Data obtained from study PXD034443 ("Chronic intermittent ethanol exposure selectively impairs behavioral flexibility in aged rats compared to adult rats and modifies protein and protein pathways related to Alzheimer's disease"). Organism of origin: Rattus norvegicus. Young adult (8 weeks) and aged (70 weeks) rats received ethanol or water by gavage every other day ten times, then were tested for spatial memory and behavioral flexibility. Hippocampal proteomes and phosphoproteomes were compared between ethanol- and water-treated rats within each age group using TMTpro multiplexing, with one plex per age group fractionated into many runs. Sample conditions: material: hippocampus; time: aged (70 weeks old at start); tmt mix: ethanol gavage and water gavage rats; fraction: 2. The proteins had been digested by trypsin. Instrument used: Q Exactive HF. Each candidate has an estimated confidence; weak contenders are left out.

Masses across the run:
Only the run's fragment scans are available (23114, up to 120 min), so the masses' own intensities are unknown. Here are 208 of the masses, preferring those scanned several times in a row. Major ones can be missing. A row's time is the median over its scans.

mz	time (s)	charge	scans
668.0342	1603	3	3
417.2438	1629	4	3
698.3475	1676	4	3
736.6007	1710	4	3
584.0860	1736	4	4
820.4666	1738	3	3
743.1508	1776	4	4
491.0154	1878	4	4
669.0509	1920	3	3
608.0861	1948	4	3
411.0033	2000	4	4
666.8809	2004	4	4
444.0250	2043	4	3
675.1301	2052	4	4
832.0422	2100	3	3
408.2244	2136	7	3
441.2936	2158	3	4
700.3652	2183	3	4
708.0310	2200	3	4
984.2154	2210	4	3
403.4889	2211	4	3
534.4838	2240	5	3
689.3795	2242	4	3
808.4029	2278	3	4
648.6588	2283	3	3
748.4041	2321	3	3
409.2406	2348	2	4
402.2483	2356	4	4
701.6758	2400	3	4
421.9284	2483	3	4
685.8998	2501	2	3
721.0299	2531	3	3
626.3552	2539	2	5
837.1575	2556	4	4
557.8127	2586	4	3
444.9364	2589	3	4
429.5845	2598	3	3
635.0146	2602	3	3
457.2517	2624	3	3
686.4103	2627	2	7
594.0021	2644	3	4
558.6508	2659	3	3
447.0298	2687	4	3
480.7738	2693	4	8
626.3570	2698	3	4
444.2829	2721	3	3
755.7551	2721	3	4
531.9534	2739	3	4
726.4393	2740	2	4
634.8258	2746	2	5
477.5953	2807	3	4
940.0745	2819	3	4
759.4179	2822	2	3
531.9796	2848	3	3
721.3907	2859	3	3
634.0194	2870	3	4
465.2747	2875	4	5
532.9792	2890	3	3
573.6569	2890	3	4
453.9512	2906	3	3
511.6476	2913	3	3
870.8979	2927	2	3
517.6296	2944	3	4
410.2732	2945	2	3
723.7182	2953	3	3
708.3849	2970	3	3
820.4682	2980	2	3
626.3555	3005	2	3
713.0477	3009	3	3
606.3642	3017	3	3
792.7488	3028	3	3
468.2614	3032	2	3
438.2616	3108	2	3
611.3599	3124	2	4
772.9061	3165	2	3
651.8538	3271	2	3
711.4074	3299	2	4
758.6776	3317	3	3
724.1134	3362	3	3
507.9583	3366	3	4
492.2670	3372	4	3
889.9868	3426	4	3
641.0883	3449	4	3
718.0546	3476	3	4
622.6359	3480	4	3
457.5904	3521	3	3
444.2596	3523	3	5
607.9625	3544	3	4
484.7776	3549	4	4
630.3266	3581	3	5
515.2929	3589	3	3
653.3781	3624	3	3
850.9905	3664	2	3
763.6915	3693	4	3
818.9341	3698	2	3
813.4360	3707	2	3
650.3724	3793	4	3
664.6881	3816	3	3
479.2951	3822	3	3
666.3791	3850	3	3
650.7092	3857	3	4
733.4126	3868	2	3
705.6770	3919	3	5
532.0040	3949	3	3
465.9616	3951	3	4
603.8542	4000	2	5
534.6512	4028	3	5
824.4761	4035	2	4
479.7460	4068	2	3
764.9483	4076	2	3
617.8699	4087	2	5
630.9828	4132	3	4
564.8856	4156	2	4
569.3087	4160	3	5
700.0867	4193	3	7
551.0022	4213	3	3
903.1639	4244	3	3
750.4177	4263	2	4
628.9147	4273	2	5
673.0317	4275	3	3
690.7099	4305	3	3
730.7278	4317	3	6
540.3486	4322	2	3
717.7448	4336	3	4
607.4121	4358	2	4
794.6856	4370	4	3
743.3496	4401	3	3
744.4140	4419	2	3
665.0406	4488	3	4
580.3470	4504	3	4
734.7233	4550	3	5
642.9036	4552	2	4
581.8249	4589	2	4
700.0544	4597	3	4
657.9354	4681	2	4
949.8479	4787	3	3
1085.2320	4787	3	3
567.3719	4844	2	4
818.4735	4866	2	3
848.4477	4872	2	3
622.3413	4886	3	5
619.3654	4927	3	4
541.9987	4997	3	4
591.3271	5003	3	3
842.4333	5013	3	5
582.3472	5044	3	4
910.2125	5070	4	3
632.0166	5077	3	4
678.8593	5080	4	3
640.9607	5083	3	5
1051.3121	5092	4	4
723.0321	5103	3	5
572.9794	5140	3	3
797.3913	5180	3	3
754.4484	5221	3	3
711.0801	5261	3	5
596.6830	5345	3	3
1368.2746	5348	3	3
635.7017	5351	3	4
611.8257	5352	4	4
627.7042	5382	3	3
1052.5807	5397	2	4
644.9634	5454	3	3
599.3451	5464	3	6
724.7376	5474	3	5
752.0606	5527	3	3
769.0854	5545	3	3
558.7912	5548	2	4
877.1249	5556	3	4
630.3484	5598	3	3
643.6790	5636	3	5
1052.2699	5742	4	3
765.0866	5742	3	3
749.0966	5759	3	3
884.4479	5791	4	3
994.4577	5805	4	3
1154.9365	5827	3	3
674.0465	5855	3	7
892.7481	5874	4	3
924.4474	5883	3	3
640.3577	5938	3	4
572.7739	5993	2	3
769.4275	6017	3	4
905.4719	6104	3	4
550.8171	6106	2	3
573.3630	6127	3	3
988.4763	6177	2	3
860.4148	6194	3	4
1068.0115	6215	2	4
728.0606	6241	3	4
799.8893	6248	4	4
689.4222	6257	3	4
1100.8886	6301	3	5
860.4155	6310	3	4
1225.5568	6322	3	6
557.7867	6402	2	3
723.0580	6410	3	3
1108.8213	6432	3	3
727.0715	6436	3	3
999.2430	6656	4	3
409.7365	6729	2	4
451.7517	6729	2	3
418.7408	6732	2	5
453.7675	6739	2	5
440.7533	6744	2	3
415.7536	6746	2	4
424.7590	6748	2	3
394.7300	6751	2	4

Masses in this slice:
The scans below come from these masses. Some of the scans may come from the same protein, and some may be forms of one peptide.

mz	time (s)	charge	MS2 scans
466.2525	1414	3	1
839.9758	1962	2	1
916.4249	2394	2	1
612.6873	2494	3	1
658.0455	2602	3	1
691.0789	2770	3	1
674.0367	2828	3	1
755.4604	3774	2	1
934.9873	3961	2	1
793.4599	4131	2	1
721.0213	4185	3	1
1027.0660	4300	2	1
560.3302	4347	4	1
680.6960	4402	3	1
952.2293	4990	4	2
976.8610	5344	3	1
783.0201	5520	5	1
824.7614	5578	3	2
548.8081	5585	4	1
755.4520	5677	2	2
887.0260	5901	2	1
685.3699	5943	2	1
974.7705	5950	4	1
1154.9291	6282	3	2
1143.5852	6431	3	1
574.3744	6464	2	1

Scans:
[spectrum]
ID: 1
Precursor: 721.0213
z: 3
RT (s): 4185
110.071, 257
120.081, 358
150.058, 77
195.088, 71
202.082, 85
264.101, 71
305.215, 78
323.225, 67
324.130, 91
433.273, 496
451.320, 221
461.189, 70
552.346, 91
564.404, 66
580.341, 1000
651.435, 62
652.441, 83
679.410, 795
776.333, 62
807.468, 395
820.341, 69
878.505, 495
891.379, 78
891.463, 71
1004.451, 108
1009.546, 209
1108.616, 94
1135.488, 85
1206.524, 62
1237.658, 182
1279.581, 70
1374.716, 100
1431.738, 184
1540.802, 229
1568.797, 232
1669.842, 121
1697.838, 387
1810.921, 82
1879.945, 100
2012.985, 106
Fragment matches:
150.058,y1
264.101,y2
433.273,b1
580.341,b2
679.410,b3
807.468,b4
878.505,b5
1009.546,b6
1108.616,b7
1237.658,b8
1374.716,b9
1431.738,b10
1568.797,b11
1697.838,b12
1810.921,b13
1135.488,y10-NH3
1879.945,b14-H2O
552.346,a2
1540.802,a11
1669.842,a12
195.088,int. HG
202.082,int. SN
324.130,int. EHG
461.189,int. EHGH
110.071,imm H
120.081,imm F
305.215,cleaved tag
Rank 1: [TMTpro]-QFVQAMVEHGHELSNM
Conf.: firm, 99%

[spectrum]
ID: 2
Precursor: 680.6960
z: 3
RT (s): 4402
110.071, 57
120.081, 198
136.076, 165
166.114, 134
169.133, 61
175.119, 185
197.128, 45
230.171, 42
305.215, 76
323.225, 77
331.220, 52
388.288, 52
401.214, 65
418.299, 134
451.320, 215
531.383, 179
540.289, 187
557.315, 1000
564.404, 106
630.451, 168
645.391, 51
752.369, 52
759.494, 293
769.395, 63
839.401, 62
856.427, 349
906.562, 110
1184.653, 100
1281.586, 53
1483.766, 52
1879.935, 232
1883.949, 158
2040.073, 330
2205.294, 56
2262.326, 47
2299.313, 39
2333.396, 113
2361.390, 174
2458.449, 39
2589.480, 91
Fragment matches:
175.119,y1
331.220,y2
166.114,y2 2+
557.315,y4
769.395,y6
856.427,y7
1281.586,y10
418.299,b1
531.383,b2
630.451,b3
759.494,b4
906.562,b5
1184.653,b7
1483.766,b10
540.289,y4-NH3
752.369,y6-NH3
839.401,y7-NH3
2040.073,precursor
120.081,imm F
136.076,imm Y
305.215,cleaved tag
Rank 1: [TMTpro]-LLVEFYDSPDPERR
Conf.: firm, 99%

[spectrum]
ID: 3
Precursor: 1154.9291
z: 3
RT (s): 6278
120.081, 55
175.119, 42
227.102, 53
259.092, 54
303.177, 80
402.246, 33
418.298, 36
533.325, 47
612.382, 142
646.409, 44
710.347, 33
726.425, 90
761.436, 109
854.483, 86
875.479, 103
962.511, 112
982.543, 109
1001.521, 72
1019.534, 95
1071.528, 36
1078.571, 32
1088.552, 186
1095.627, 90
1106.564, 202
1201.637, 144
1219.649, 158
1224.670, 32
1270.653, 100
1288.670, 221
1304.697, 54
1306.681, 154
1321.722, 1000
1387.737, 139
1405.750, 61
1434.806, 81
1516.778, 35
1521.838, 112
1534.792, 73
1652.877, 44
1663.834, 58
Fragment matches:
175.119,y1
303.177,y2
402.246,y3
612.382,y5
726.425,y6
854.483,y7
982.543,y8
1095.627,y9
1224.670,y10
1321.722,y11
1434.806,y12
1521.838,y13
1652.877,y14
418.298,b1
533.325,b2
646.409,b3
761.436,b4
875.479,b5
962.511,b6
1019.534,b7
1106.564,b8
1219.649,b9
1306.681,b10
1405.750,b11
1534.792,b12
1663.834,b13
1304.697,y11-NH3
1001.521,b7-H2O
1088.552,b8-H2O
1201.637,b9-H2O
1288.670,b10-H2O
1387.737,b11-H2O
1516.778,b12-H2O
1078.571,a8
227.102,int. PE
259.092,int. EE
710.347,int. PELQQN
120.081,imm F
Rank 1: [TMTpro]-LDLDNSGSLSVEEFMSLPELQQNPLVQR
Conf.: firm, 99%

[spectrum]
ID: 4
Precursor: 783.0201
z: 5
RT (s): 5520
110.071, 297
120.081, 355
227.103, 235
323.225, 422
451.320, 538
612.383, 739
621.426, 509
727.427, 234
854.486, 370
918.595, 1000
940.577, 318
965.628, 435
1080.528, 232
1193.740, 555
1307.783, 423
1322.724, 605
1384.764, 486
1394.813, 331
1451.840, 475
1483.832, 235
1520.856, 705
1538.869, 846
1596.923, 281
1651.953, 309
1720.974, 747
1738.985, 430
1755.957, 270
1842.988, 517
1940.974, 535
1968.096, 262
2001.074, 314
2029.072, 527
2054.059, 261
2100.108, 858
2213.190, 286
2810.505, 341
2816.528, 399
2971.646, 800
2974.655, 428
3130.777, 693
Fragment matches:
612.383,y5
854.486,y7
965.628,b3
1193.740,b5
1307.783,b6
1394.813,b7
1451.840,b8
1538.869,b9
1651.953,b10
1738.985,b11
1520.856,b9-H2O
1720.974,b11-H2O
120.081,imm F
Rank 1: [TMTpro]-K[TMTpro]LDLDNSGSLSVEEFM[Oxidation]SLPELQQNPLVQR
Conf.: good, 90%

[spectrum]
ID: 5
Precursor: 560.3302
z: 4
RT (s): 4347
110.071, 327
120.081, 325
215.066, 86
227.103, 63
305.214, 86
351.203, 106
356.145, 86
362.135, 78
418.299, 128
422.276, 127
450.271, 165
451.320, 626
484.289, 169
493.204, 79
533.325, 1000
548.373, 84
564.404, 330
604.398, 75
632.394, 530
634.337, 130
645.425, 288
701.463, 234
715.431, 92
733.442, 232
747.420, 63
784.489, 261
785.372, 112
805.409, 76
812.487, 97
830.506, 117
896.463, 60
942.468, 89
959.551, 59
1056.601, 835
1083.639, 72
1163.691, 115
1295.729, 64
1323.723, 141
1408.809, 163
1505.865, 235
Fragment matches:
451.320,y1
564.404,y2
701.463,y3
959.551,y5
1056.601,y6
1295.729,y9
1505.865,y11
418.299,b1
533.325,b2
632.394,b3
733.442,b4
1083.639,b8
1408.809,b11
715.431,b4-H2O
812.487,b5-H2O
604.398,a3
227.103,int. PE
351.203,int. PLT[Dehydrated]G
356.145,int. PEE
450.271,int. PLT[Dehydrated]GV
493.204,int. PEEH
110.071,imm H
305.214,cleaved tag
Rank 1: [TMTpro]-LDVTPLT[Dehydrated]GVPEEHIK[TMTpro]
Conf.: good, 85%

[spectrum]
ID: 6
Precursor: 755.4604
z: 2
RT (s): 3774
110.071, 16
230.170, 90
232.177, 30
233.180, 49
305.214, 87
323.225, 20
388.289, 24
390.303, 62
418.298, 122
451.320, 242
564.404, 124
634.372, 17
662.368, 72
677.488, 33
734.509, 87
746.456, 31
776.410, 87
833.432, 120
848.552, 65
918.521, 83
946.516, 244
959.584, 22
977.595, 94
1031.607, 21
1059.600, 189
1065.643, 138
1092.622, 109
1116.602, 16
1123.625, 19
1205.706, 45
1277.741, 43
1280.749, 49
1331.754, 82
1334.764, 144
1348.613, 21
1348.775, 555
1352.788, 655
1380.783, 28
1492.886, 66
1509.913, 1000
Fragment matches:
451.320,y1
564.404,y2
677.488,y3
734.509,y4
848.552,y5
977.595,y6
1092.622,y7
418.298,b1
662.368,b3
776.410,b4
833.432,b5
946.516,b6
1059.600,b7
959.584,y6-H2O
390.303,a1
634.372,a3
918.521,a6
1031.607,a7
746.456,precursor-H2O 2+
1509.913,precursor
305.214,cleaved tag
Rank 1: [TMTpro]-IDENGLIK[TMTpro]
Conf.: firm, 99%

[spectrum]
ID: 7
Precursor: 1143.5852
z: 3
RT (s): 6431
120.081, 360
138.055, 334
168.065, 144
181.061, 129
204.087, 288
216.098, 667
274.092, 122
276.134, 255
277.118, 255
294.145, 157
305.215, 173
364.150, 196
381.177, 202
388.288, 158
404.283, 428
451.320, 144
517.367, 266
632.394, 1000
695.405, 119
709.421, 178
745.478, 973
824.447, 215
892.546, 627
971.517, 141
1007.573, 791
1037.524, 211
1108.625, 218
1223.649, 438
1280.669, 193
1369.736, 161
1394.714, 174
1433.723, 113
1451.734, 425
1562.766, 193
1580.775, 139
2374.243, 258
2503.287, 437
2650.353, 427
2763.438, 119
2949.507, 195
Fragment matches:
294.145,y2
381.177,y3
404.283,b1
517.367,b2
632.394,b3
745.478,b4
892.546,b5
1007.573,b6
1108.625,b7
1223.649,b8
1280.669,b9
1394.714,b10
1451.734,b11
1580.775,b12
2374.243,b16
2503.287,b17
2650.353,b18
2763.438,b19
2949.507,b21
276.134,y2-H2O
277.118,y2-NH3
364.150,y3-NH3
1433.723,b11-H2O
1562.766,b12-H2O
216.098,int. SQ
695.405,int. DFK[TMTpro]
709.421,int. FK[TMTpro]E
824.447,int. DFK[TMTpro]E
120.081,imm F
305.215,cleaved tag
Rank 1: [TMTpro]-VIDIFDTDGNGEVDFK[TMTpro]EFIEGVSQF
Conf.: firm, 99%

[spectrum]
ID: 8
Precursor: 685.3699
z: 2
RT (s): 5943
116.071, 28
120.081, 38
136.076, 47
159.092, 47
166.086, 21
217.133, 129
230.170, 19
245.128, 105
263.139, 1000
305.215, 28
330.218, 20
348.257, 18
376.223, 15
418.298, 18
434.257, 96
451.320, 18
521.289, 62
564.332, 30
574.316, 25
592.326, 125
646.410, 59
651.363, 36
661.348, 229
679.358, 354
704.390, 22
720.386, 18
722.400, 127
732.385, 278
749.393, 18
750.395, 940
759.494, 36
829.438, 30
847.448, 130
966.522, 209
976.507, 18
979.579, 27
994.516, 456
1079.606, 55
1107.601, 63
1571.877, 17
Fragment matches:
166.086,y1
263.139,y2
376.223,y3
434.257,b1
521.289,b2
592.326,b3
679.358,b4
750.395,b5
847.448,b6
994.516,b7
1107.601,b8
245.128,y2-H2O
574.316,b3-H2O
661.348,b4-H2O
732.385,b5-H2O
829.438,b6-H2O
976.507,b7-H2O
564.332,a3
651.363,a4
722.400,a5
966.522,a7
1079.606,a8
120.081,imm F
305.215,cleaved tag
Rank 1: [TMTpro]-ESASAPFIPF
Conf.: firm, 99%

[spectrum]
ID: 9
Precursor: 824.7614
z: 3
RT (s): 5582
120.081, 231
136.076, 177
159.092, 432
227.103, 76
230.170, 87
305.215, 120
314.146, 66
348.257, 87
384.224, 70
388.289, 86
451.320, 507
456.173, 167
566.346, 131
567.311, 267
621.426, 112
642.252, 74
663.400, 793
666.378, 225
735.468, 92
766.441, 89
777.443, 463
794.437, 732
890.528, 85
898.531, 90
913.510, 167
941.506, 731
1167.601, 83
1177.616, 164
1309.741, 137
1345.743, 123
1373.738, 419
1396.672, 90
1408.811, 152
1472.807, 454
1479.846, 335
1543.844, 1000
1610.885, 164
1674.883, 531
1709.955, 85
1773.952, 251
Fragment matches: nothing assigned
Rank 1: unidentified

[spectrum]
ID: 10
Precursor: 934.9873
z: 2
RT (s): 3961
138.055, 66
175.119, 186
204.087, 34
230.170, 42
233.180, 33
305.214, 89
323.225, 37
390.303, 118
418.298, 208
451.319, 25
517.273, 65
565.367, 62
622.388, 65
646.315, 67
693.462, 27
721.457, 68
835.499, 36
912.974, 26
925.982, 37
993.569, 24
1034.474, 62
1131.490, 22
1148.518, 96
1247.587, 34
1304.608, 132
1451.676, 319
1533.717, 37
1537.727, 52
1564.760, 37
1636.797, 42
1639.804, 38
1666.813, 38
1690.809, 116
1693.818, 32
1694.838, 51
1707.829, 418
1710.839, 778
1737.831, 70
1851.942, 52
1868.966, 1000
Fragment matches:
175.119,y1
517.273,y4
646.315,y5
1034.474,y9
1148.518,y10
1247.587,y11
1304.608,y12
1451.676,y13
418.298,b1
565.367,b2
622.388,b3
721.457,b4
835.499,b5
993.569,b7
1131.490,y10-NH3
390.303,a1
693.462,a4
925.982,precursor-H2O 2+
1868.966,precursor
305.214,cleaved tag
Rank 1: [TMTpro]-IFGVNGTTEENLDR
Conf.: firm, 99%

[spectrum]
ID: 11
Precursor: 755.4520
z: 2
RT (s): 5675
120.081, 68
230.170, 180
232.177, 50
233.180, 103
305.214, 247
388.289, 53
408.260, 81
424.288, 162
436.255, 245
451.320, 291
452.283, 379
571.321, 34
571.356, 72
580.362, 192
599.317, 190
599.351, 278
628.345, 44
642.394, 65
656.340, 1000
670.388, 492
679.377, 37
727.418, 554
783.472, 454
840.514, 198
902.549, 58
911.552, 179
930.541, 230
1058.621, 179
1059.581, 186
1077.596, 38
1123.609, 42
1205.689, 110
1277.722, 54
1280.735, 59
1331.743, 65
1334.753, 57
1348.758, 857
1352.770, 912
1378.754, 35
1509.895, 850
Fragment matches:
451.320,y1
580.362,y2
840.514,y4
911.552,y5
1058.621,y6
452.283,b1
599.351,b2
670.388,b3
783.472,b4
930.541,b5
1059.581,b6
424.288,a1
571.356,a2
642.394,a3
902.549,a5
1509.895,precursor
120.081,imm F
305.214,cleaved tag
Rank 1: [TMTpro]-FFALFEK[TMTpro]
Conf.: firm, 99%

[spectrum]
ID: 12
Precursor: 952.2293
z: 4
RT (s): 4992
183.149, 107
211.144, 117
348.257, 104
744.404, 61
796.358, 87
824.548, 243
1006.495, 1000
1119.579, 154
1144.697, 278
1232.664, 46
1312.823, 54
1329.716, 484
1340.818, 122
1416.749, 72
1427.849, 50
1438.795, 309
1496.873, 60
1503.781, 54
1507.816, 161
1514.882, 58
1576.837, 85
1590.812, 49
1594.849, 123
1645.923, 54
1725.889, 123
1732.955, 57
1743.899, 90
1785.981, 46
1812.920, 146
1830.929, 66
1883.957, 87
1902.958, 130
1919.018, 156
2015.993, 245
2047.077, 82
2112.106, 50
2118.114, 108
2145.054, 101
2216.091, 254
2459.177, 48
Fragment matches:
796.358,y7
1006.495,y9
1119.579,y10
1232.664,y11
1329.716,y12
1416.749,y13
1503.781,y14
1590.812,y15
824.548,b2
1438.795,b8
1743.899,b11
1830.929,b12
2145.054,b15
2216.091,b16
1144.697,b6-H3PO4
1340.818,b8-H3PO4
1427.849,b9-H3PO4
1507.816,b9-H2O
1514.882,b10-H3PO4
1594.849,b10-H2O
1645.923,b11-H3PO4
1725.889,b11-H2O
1732.955,b12-H3PO4
1812.920,b12-H2O
1883.957,b13-H2O
1919.018,b14-H3PO4
2047.077,b15-H3PO4
2118.114,b16-H3PO4
2459.177,b19-H2O
183.149,int. PL-CO
211.144,int. PL
Rank 1: [TMTpro]-SK[TMTpro]PPGS[Phospho]PVSSMSADQASSSPLLPLNSGEFSR
Conf.: good, 95%

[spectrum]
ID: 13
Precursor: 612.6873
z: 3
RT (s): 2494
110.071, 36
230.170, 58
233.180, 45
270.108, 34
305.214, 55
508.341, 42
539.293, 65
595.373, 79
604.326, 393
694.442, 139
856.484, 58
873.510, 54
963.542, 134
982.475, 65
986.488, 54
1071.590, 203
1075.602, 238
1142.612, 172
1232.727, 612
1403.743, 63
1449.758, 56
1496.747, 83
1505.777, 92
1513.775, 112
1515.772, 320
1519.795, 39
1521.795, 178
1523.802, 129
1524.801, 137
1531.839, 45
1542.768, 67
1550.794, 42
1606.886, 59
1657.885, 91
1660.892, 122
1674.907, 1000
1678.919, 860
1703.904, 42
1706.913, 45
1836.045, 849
Fragment matches:
508.341,y2
595.373,y3
694.442,y4
963.542,y7
1232.727,y9
604.326,b3
873.510,b5
1142.612,b8
856.484,b5-NH3
1836.045,precursor
270.108,int. PGD
305.214,cleaved tag
Rank 1: [TMTpro]-PSDLRPGDVSGK[TMTpro]
Conf.: good, 90%

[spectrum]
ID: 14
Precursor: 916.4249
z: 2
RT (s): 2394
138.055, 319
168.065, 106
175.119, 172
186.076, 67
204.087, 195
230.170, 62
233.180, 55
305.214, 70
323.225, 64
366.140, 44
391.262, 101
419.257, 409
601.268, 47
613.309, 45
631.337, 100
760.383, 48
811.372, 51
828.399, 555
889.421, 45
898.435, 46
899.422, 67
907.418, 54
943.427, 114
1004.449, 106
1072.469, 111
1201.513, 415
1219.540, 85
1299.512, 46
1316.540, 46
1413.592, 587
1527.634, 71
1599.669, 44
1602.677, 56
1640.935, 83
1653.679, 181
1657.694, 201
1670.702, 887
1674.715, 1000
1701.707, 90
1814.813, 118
Fragment matches:
175.119,y1
613.309,y4
828.399,y6
943.427,y7
1072.469,y8
1201.513,y9
1316.540,y10
1413.592,y11
419.257,b1
631.337,b3
760.383,b4
889.421,b5
1004.449,b6
1219.540,b8
811.372,y6-NH3
1299.512,y10-NH3
391.262,a1
907.418,precursor-H2O 2+
305.214,cleaved tag
Rank 1: [TMTpro]-NPDEEDNTFYQR
Conf.: firm, 99%

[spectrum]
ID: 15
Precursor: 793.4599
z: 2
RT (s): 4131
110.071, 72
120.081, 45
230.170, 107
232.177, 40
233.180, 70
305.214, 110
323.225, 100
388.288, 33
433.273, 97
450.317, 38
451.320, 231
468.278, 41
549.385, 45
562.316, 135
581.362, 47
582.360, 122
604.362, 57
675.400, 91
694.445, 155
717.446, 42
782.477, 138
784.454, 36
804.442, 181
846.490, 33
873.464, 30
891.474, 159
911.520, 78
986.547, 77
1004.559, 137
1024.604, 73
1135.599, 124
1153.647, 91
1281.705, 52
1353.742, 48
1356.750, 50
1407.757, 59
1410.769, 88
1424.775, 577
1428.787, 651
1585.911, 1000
Fragment matches:
451.320,y1
582.360,y2
782.477,y4
911.520,y5
1024.604,y6
1153.647,y7
433.273,b1
562.316,b2
675.400,b3
804.442,b4
891.474,b5
1004.559,b6
1135.599,b7
873.464,b5-H2O
986.547,b6-H2O
784.454,precursor-H2O 2+
1585.911,precursor
305.214,cleaved tag
Rank 1: [TMTpro]-QELESLMK[TMTpro]
Conf.: firm, 99%

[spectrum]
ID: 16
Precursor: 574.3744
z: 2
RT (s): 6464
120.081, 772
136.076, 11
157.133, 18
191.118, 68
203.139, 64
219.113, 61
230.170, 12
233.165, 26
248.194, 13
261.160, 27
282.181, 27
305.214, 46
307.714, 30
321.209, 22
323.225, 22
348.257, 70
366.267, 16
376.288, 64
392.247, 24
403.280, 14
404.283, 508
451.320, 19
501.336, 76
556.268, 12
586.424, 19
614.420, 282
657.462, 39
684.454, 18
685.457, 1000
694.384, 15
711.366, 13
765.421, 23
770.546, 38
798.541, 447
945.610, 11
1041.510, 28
Fragment matches:
203.139,y2
404.283,b1
501.336,b2
614.420,b3
685.457,b4
798.541,b5
945.610,b6
376.288,a1
586.424,a3
657.462,a4
770.546,a5
191.118,int. FA-CO
219.113,int. FA
233.165,int. LF-CO
261.160,int. LF
282.181,int. PLA
120.081,imm F
305.214,cleaved tag
Rank 1: [TMTpro]-VPLALFAL
Conf.: firm, 99%

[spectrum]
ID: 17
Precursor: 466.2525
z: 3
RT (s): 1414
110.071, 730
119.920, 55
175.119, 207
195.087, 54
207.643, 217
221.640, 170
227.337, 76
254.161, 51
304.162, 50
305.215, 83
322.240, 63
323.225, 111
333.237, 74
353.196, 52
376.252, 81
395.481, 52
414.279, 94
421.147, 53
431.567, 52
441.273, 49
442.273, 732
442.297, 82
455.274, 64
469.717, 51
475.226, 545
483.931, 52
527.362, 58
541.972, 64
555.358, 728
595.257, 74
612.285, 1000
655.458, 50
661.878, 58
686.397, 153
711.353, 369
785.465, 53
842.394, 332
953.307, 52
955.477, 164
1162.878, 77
Fragment matches:
175.119,y1
304.162,y2
475.226,y4
612.285,y5
711.353,y6
842.394,y7
955.477,y8
442.273,b1
221.640,b1 2+
555.358,b2
686.397,b3
785.465,b4
595.257,y5-NH3
414.279,a1
527.362,a2
195.087,int. HG
110.071,imm H
305.215,cleaved tag
Rank 1: [TMTpro]-HLMVHGNER
Conf.: firm, 99%

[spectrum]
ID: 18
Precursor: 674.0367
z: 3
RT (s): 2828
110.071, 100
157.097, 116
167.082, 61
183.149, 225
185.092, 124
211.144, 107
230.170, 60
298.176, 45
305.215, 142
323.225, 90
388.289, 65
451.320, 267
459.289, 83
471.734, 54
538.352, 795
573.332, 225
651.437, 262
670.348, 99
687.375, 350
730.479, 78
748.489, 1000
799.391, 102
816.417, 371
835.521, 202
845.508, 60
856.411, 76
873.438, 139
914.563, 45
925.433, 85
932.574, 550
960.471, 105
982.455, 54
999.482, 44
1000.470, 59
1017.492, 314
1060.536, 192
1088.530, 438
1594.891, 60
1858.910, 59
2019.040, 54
Fragment matches:
451.320,y1
538.352,y2
651.437,y3
748.489,y4
835.521,y5
932.574,y6
459.289,b2
573.332,b3
687.375,b4
816.417,b5
873.438,b6
960.471,b7
1017.492,b8
1088.530,b9
730.479,y4-H2O
914.563,y6-H2O
670.348,b4-NH3
799.391,b5-NH3
856.411,b6-NH3
999.482,b8-H2O
1000.470,b8-NH3
1060.536,a9
157.097,int. PS-CO
167.082,int. PS-H2O
183.149,int. PL-CO
185.092,int. PS
211.144,int. PL
298.176,int. SPL
305.215,cleaved tag
Rank 1: [TMTpro]-PGNNEGSGAPSPLSK[TMTpro]
Conf.: firm, 99%

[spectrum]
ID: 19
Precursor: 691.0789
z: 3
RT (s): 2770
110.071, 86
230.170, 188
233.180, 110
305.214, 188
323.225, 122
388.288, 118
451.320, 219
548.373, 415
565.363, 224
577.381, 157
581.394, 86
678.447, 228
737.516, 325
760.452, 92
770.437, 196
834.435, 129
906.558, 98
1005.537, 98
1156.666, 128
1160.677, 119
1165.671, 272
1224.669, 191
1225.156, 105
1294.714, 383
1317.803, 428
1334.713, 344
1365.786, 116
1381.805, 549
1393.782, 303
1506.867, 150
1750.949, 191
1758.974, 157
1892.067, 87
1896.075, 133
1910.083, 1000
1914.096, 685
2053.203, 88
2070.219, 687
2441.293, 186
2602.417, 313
Fragment matches:
451.320,y1
565.363,y2
678.447,y3
906.558,y5
1334.713,y9
737.516,b1
1165.671,b5
1294.714,b6
1393.782,b7
1506.867,b8
1365.786,a7
305.214,cleaved tag
Rank 1: [TMTpro]-K[TMTpro]PSEDEVLNK[TMTpro]
Conf.: firm, 99%

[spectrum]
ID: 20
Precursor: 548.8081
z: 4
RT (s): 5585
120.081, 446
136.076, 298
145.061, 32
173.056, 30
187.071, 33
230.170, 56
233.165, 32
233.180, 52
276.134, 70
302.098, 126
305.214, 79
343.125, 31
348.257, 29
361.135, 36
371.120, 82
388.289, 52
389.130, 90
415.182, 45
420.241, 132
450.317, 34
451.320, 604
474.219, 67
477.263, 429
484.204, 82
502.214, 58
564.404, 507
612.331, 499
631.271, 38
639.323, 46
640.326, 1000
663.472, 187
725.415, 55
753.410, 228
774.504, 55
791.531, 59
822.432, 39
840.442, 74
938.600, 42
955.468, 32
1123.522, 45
Fragment matches:
451.320,y1
564.404,y2
663.472,y3
791.531,y4
938.600,y5
420.241,b1
477.263,b2
640.326,b3
753.410,b4
840.442,b5
955.468,b6
774.504,y4-NH3
822.432,b5-H2O
1123.522,b8-H2O
612.331,a3
725.415,a4
145.061,int. N[Deamidated]G-CO
173.056,int. N[Deamidated]G
187.071,int. GE
276.134,int. FQ
302.098,int. N[Deamidated]GE
389.130,int. SN[Deamidated]GE
415.182,int. N[Deamidated]GEL
120.081,imm F
136.076,imm Y
305.214,cleaved tag
Rank 1: [TMTpro]-DGYISN[Deamidated]GELFQVLK[TMTpro]
Conf.: good, 90%

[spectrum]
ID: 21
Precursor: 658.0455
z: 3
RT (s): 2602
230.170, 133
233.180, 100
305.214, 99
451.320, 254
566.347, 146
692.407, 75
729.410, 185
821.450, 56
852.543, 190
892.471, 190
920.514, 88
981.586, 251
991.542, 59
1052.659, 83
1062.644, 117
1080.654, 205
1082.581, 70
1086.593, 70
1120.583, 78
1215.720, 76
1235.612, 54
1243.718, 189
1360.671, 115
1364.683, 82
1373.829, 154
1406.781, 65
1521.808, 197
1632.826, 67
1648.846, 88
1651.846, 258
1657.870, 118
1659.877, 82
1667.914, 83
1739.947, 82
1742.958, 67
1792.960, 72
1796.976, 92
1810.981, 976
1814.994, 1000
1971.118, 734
Fragment matches:
451.320,y1
566.347,y2
729.410,y3
892.471,y4
991.542,y5
1120.583,y6
1235.612,y7
852.543,b2
981.586,b3
1080.654,b4
1243.718,b5
1406.781,b6
1521.808,b7
1062.644,b4-H2O
1052.659,a4
1215.720,a5
305.214,cleaved tag
Rank 1: [TMTpro]-K[TMTpro]DEVYYDK[TMTpro]
Conf.: firm, 99%

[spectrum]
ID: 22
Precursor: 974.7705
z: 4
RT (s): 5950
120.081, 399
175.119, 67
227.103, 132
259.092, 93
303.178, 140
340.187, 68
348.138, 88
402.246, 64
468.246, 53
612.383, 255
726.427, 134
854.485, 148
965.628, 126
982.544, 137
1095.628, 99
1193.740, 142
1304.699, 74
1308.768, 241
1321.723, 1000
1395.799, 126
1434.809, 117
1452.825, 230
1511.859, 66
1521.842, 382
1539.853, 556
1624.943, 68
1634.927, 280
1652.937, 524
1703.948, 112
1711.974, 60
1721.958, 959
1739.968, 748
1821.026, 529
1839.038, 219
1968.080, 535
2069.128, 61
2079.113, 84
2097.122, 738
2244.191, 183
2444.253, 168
Compared with scan 4, the neutral mass is about 15.01 Da lighter. The peaks in common include scan 4's b3, b5, y5 and y7.
Fragment matches:
175.119,y1
303.178,y2
402.246,y3
612.383,y5
726.427,y6
854.485,y7
982.544,y8
1095.628,y9
1321.723,y11
1434.809,y12
1521.842,y13
2444.253,y21
965.628,b3
1193.740,b5
1308.768,b6
1395.799,b7
1452.825,b8
1539.853,b9
1652.937,b10
1739.968,b11
1839.038,b12
1968.080,b13
2097.122,b14
2244.191,b15
1304.699,y11-NH3
1634.927,b10-H2O
1721.958,b11-H2O
1821.026,b12-H2O
2079.113,b14-H2O
1511.859,a9
1624.943,a10
1711.974,a11
2069.128,a14
227.103,int. PE
259.092,int. EE
340.187,int. LPE
468.246,int. PELQ
120.081,imm F
Rank 1: [TMTpro]-K[TMTpro]LDLDN[Deamidated]SGSLSVEEFMSLPELQQNPLVQR
Conf.: firm, 99%

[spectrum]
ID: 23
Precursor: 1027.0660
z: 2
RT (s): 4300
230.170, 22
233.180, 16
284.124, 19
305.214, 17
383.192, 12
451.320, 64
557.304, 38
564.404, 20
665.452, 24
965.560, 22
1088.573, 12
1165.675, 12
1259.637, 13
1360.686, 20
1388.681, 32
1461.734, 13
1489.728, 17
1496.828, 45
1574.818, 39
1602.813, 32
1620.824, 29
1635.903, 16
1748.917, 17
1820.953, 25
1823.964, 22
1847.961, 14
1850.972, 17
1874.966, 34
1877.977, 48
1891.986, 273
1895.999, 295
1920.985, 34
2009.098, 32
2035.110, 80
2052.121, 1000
Fragment matches:
451.320,y1
564.404,y2
665.452,y3
965.560,y6
1165.675,y8
1496.828,y11
557.304,b5
1088.573,b10
1259.637,b12
1388.681,b13
1489.728,b14
1602.813,b15
1635.903,y12-NH3
284.124,b3-H2O
383.192,b4-H2O
1360.686,a13
1461.734,a14
1574.818,a15
305.214,cleaved tag
Rank 1: [Acetyl]-ASTVRPSFSLGNETLK[TMTpro]
Conf.: good, 90%

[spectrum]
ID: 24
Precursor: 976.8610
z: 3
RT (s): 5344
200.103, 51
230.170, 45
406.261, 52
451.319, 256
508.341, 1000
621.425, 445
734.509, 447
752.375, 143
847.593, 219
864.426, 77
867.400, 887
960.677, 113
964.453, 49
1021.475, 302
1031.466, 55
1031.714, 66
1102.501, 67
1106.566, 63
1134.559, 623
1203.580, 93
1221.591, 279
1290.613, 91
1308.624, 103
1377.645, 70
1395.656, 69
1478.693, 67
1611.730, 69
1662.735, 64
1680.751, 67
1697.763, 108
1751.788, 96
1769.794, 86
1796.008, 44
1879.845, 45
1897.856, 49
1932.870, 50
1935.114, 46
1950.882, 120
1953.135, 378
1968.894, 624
Fragment matches:
451.319,y1
508.341,y2
621.425,y3
734.509,y4
847.593,y5
960.677,y6
1031.714,y7
406.261,b1
752.375,b5
867.400,b6
964.453,b7
1021.475,b8
1134.559,b9
1221.591,b10
1308.624,b11
1395.656,b12
1611.730,b14
1769.794,b16
1897.856,b17
1968.894,b18
1203.580,b10-H2O
1290.613,b11-H2O
1377.645,b12-H2O
1478.693,b13-H2O
1680.751,b15-H2O
1751.788,b16-H2O
1879.845,b17-H2O
1950.882,b18-H2O
1106.566,a9
200.103,int. AQ
Rank 1: [TMTpro]-TSGSDDPGLSSSTDSAQALILLGK[TMTpro]
Conf.: firm, 99%

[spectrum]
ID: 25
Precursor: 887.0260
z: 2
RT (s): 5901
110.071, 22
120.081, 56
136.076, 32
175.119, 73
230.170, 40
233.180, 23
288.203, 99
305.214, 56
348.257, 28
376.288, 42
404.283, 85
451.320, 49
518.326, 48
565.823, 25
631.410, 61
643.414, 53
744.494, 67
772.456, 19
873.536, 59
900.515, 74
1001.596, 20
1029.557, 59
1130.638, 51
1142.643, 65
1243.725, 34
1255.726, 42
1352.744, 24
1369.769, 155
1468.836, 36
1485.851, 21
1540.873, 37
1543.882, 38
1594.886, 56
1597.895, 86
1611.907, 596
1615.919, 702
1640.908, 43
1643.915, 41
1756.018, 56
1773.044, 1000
Fragment matches:
175.119,y1
288.203,y2
643.414,y5
772.456,y6
900.515,y7
1029.557,y8
1142.643,y9
1255.726,y10
1369.769,y11
404.283,b1
518.326,b2
631.410,b3
744.494,b4
873.536,b5
1001.596,b6
1130.638,b7
1243.725,b8
1485.851,b10
1352.744,y11-NH3
376.288,a1
1773.044,precursor
305.214,cleaved tag
Rank 1: [TMTpro]-VNLLEQELLELR
Conf.: firm, 99%

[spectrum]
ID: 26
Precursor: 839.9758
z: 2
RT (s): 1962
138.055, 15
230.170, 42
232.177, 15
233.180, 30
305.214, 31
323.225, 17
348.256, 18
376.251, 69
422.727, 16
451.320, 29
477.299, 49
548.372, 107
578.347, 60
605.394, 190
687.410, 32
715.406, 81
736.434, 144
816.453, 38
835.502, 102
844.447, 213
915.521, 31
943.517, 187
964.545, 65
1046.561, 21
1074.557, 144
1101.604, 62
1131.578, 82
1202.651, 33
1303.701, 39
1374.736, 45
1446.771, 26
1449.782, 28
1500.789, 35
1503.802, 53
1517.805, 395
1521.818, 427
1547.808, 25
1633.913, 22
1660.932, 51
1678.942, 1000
Fragment matches:
451.320,y1
548.372,y2
605.394,y3
736.434,y4
835.502,y5
964.545,y6
1101.604,y7
1202.651,y8
1303.701,y9
376.251,b1
477.299,b2
578.347,b3
715.406,b4
844.447,b5
422.727,b5 2+
943.517,b6
1074.557,b7
1131.578,b8
348.256,a1
687.410,a4
816.453,a5
915.521,a6
1046.561,a7
1678.942,precursor
305.214,cleaved tag
Rank 1: [TMTpro]-ATTHEVMGPK[TMTpro]
Conf.: firm, 99%

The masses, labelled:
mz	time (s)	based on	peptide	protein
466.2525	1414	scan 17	[TMTpro]-HLMVHGNER	Snap91
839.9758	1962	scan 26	[TMTpro]-ATTHEVMGPK[TMTpro]	Snap91
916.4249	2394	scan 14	[TMTpro]-NPDEEDNTFYQR	Lxn
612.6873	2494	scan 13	[TMTpro]-PSDLRPGDVSGK[TMTpro]	Cald1
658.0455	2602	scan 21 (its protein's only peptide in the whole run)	[TMTpro]-K[TMTpro]DEVYYDK[TMTpro]	Hsd11b1 (rests on one peptide)
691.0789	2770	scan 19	[TMTpro]-K[TMTpro]PSEDEVLNK[TMTpro]	Ehbp1
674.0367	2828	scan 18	[TMTpro]-PGNNEGSGAPSPLSK[TMTpro]	Snap91
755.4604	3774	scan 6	[TMTpro]-IDENGLIK[TMTpro]	Stxbp3
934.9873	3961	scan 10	[TMTpro]-IFGVNGTTEENLDR	Stxbp3
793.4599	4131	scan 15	[TMTpro]-QELESLMK[TMTpro]	Lzts1
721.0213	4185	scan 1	[TMTpro]-QFVQAMVEHGHELSNM	Abhd3
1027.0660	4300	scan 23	[Acetyl]-ASTVRPSFSLGNETLK[TMTpro]	Pepd
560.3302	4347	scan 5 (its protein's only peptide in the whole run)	[TMTpro]-LDVTPLT[Dehydrated]GVPEEHIK[TMTpro]	Ndufs4 (rests on one peptide)
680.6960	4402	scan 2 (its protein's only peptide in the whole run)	[TMTpro]-LLVEFYDSPDPERR	Agpat5 (rests on one peptide)
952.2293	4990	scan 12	[TMTpro]-SK[TMTpro]PPGS[Phospho]PVSSMSADQASSSPLLPLNSGEFSR	Aspscr1
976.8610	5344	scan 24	[TMTpro]-TSGSDDPGLSSSTDSAQALILLGK[TMTpro]	Ehbp1
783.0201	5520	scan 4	[TMTpro]-K[TMTpro]LDLDNSGSLSVEEFM[Oxidation]SLPELQQNPLVQR	Ppp3r1
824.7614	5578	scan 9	not assigned	-
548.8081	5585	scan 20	[TMTpro]-DGYISN[Deamidated]GELFQVLK[TMTpro]	Ppp3r1
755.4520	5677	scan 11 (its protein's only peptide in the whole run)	[TMTpro]-FFALFEK[TMTpro]	Ppip5k1 (rests on one peptide)
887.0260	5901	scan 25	[TMTpro]-VNLLEQELLELR	Lzts1
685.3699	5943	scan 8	[TMTpro]-ESASAPFIPF	Aspscr1
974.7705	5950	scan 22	[TMTpro]-K[TMTpro]LDLDN[Deamidated]SGSLSVEEFMSLPELQQNPLVQR	Ppp3r1
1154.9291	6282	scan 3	[TMTpro]-LDLDNSGSLSVEEFMSLPELQQNPLVQR	Ppp3r1
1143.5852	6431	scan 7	[TMTpro]-VIDIFDTDGNGEVDFK[TMTpro]EFIEGVSQF	Ppp3r1
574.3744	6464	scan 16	[TMTpro]-VPLALFAL	Pepd

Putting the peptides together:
- Scans 3, 4, 7, 20 and 22: 4 peptides of Calcineurin subunit B type 1 (Ppp3r1, P63100). These scans cover residues 29-82 and 104-117 of its 170 residues.
- Scans 6 and 10: 2 peptides of Syntaxin binding protein 3 (Stxbp3, Q99PV2). These scans cover residues 221-228 and 412-425 of its 593 residues.
- Scans 8 and 12: 2 peptides of Tether containing UBX domain for GLUT4 (Aspscr1, A6HLH6). These scans cover residues 188-218 and 252-261 of its 575 residues.
- Scans 15 and 25: 2 peptides of Leucine zipper putative tumor suppressor 1 (Lzts1, Q8CFC9). These scans cover residues 345-352 and 466-477 of its 601 residues.
- Scans 16 and 23: 2 peptides of Xaa-Pro dipeptidase (Pepd, Q5I0D7). These scans cover residues 2-25 of its 492 residues.
- Scans 17, 18 and 26: 3 peptides of Clathrin coat assembly protein AP180 (Snap91, Q05140). These scans cover residues 29-38, 84-92 and 290-304 of its 915 residues.
- Scans 19 and 24: 2 peptides of EH domain binding protein 1 (Ehbp1, A0A8I5ZKB4). These scans cover residues 606-629 and 995-1004 of its 1170 residues.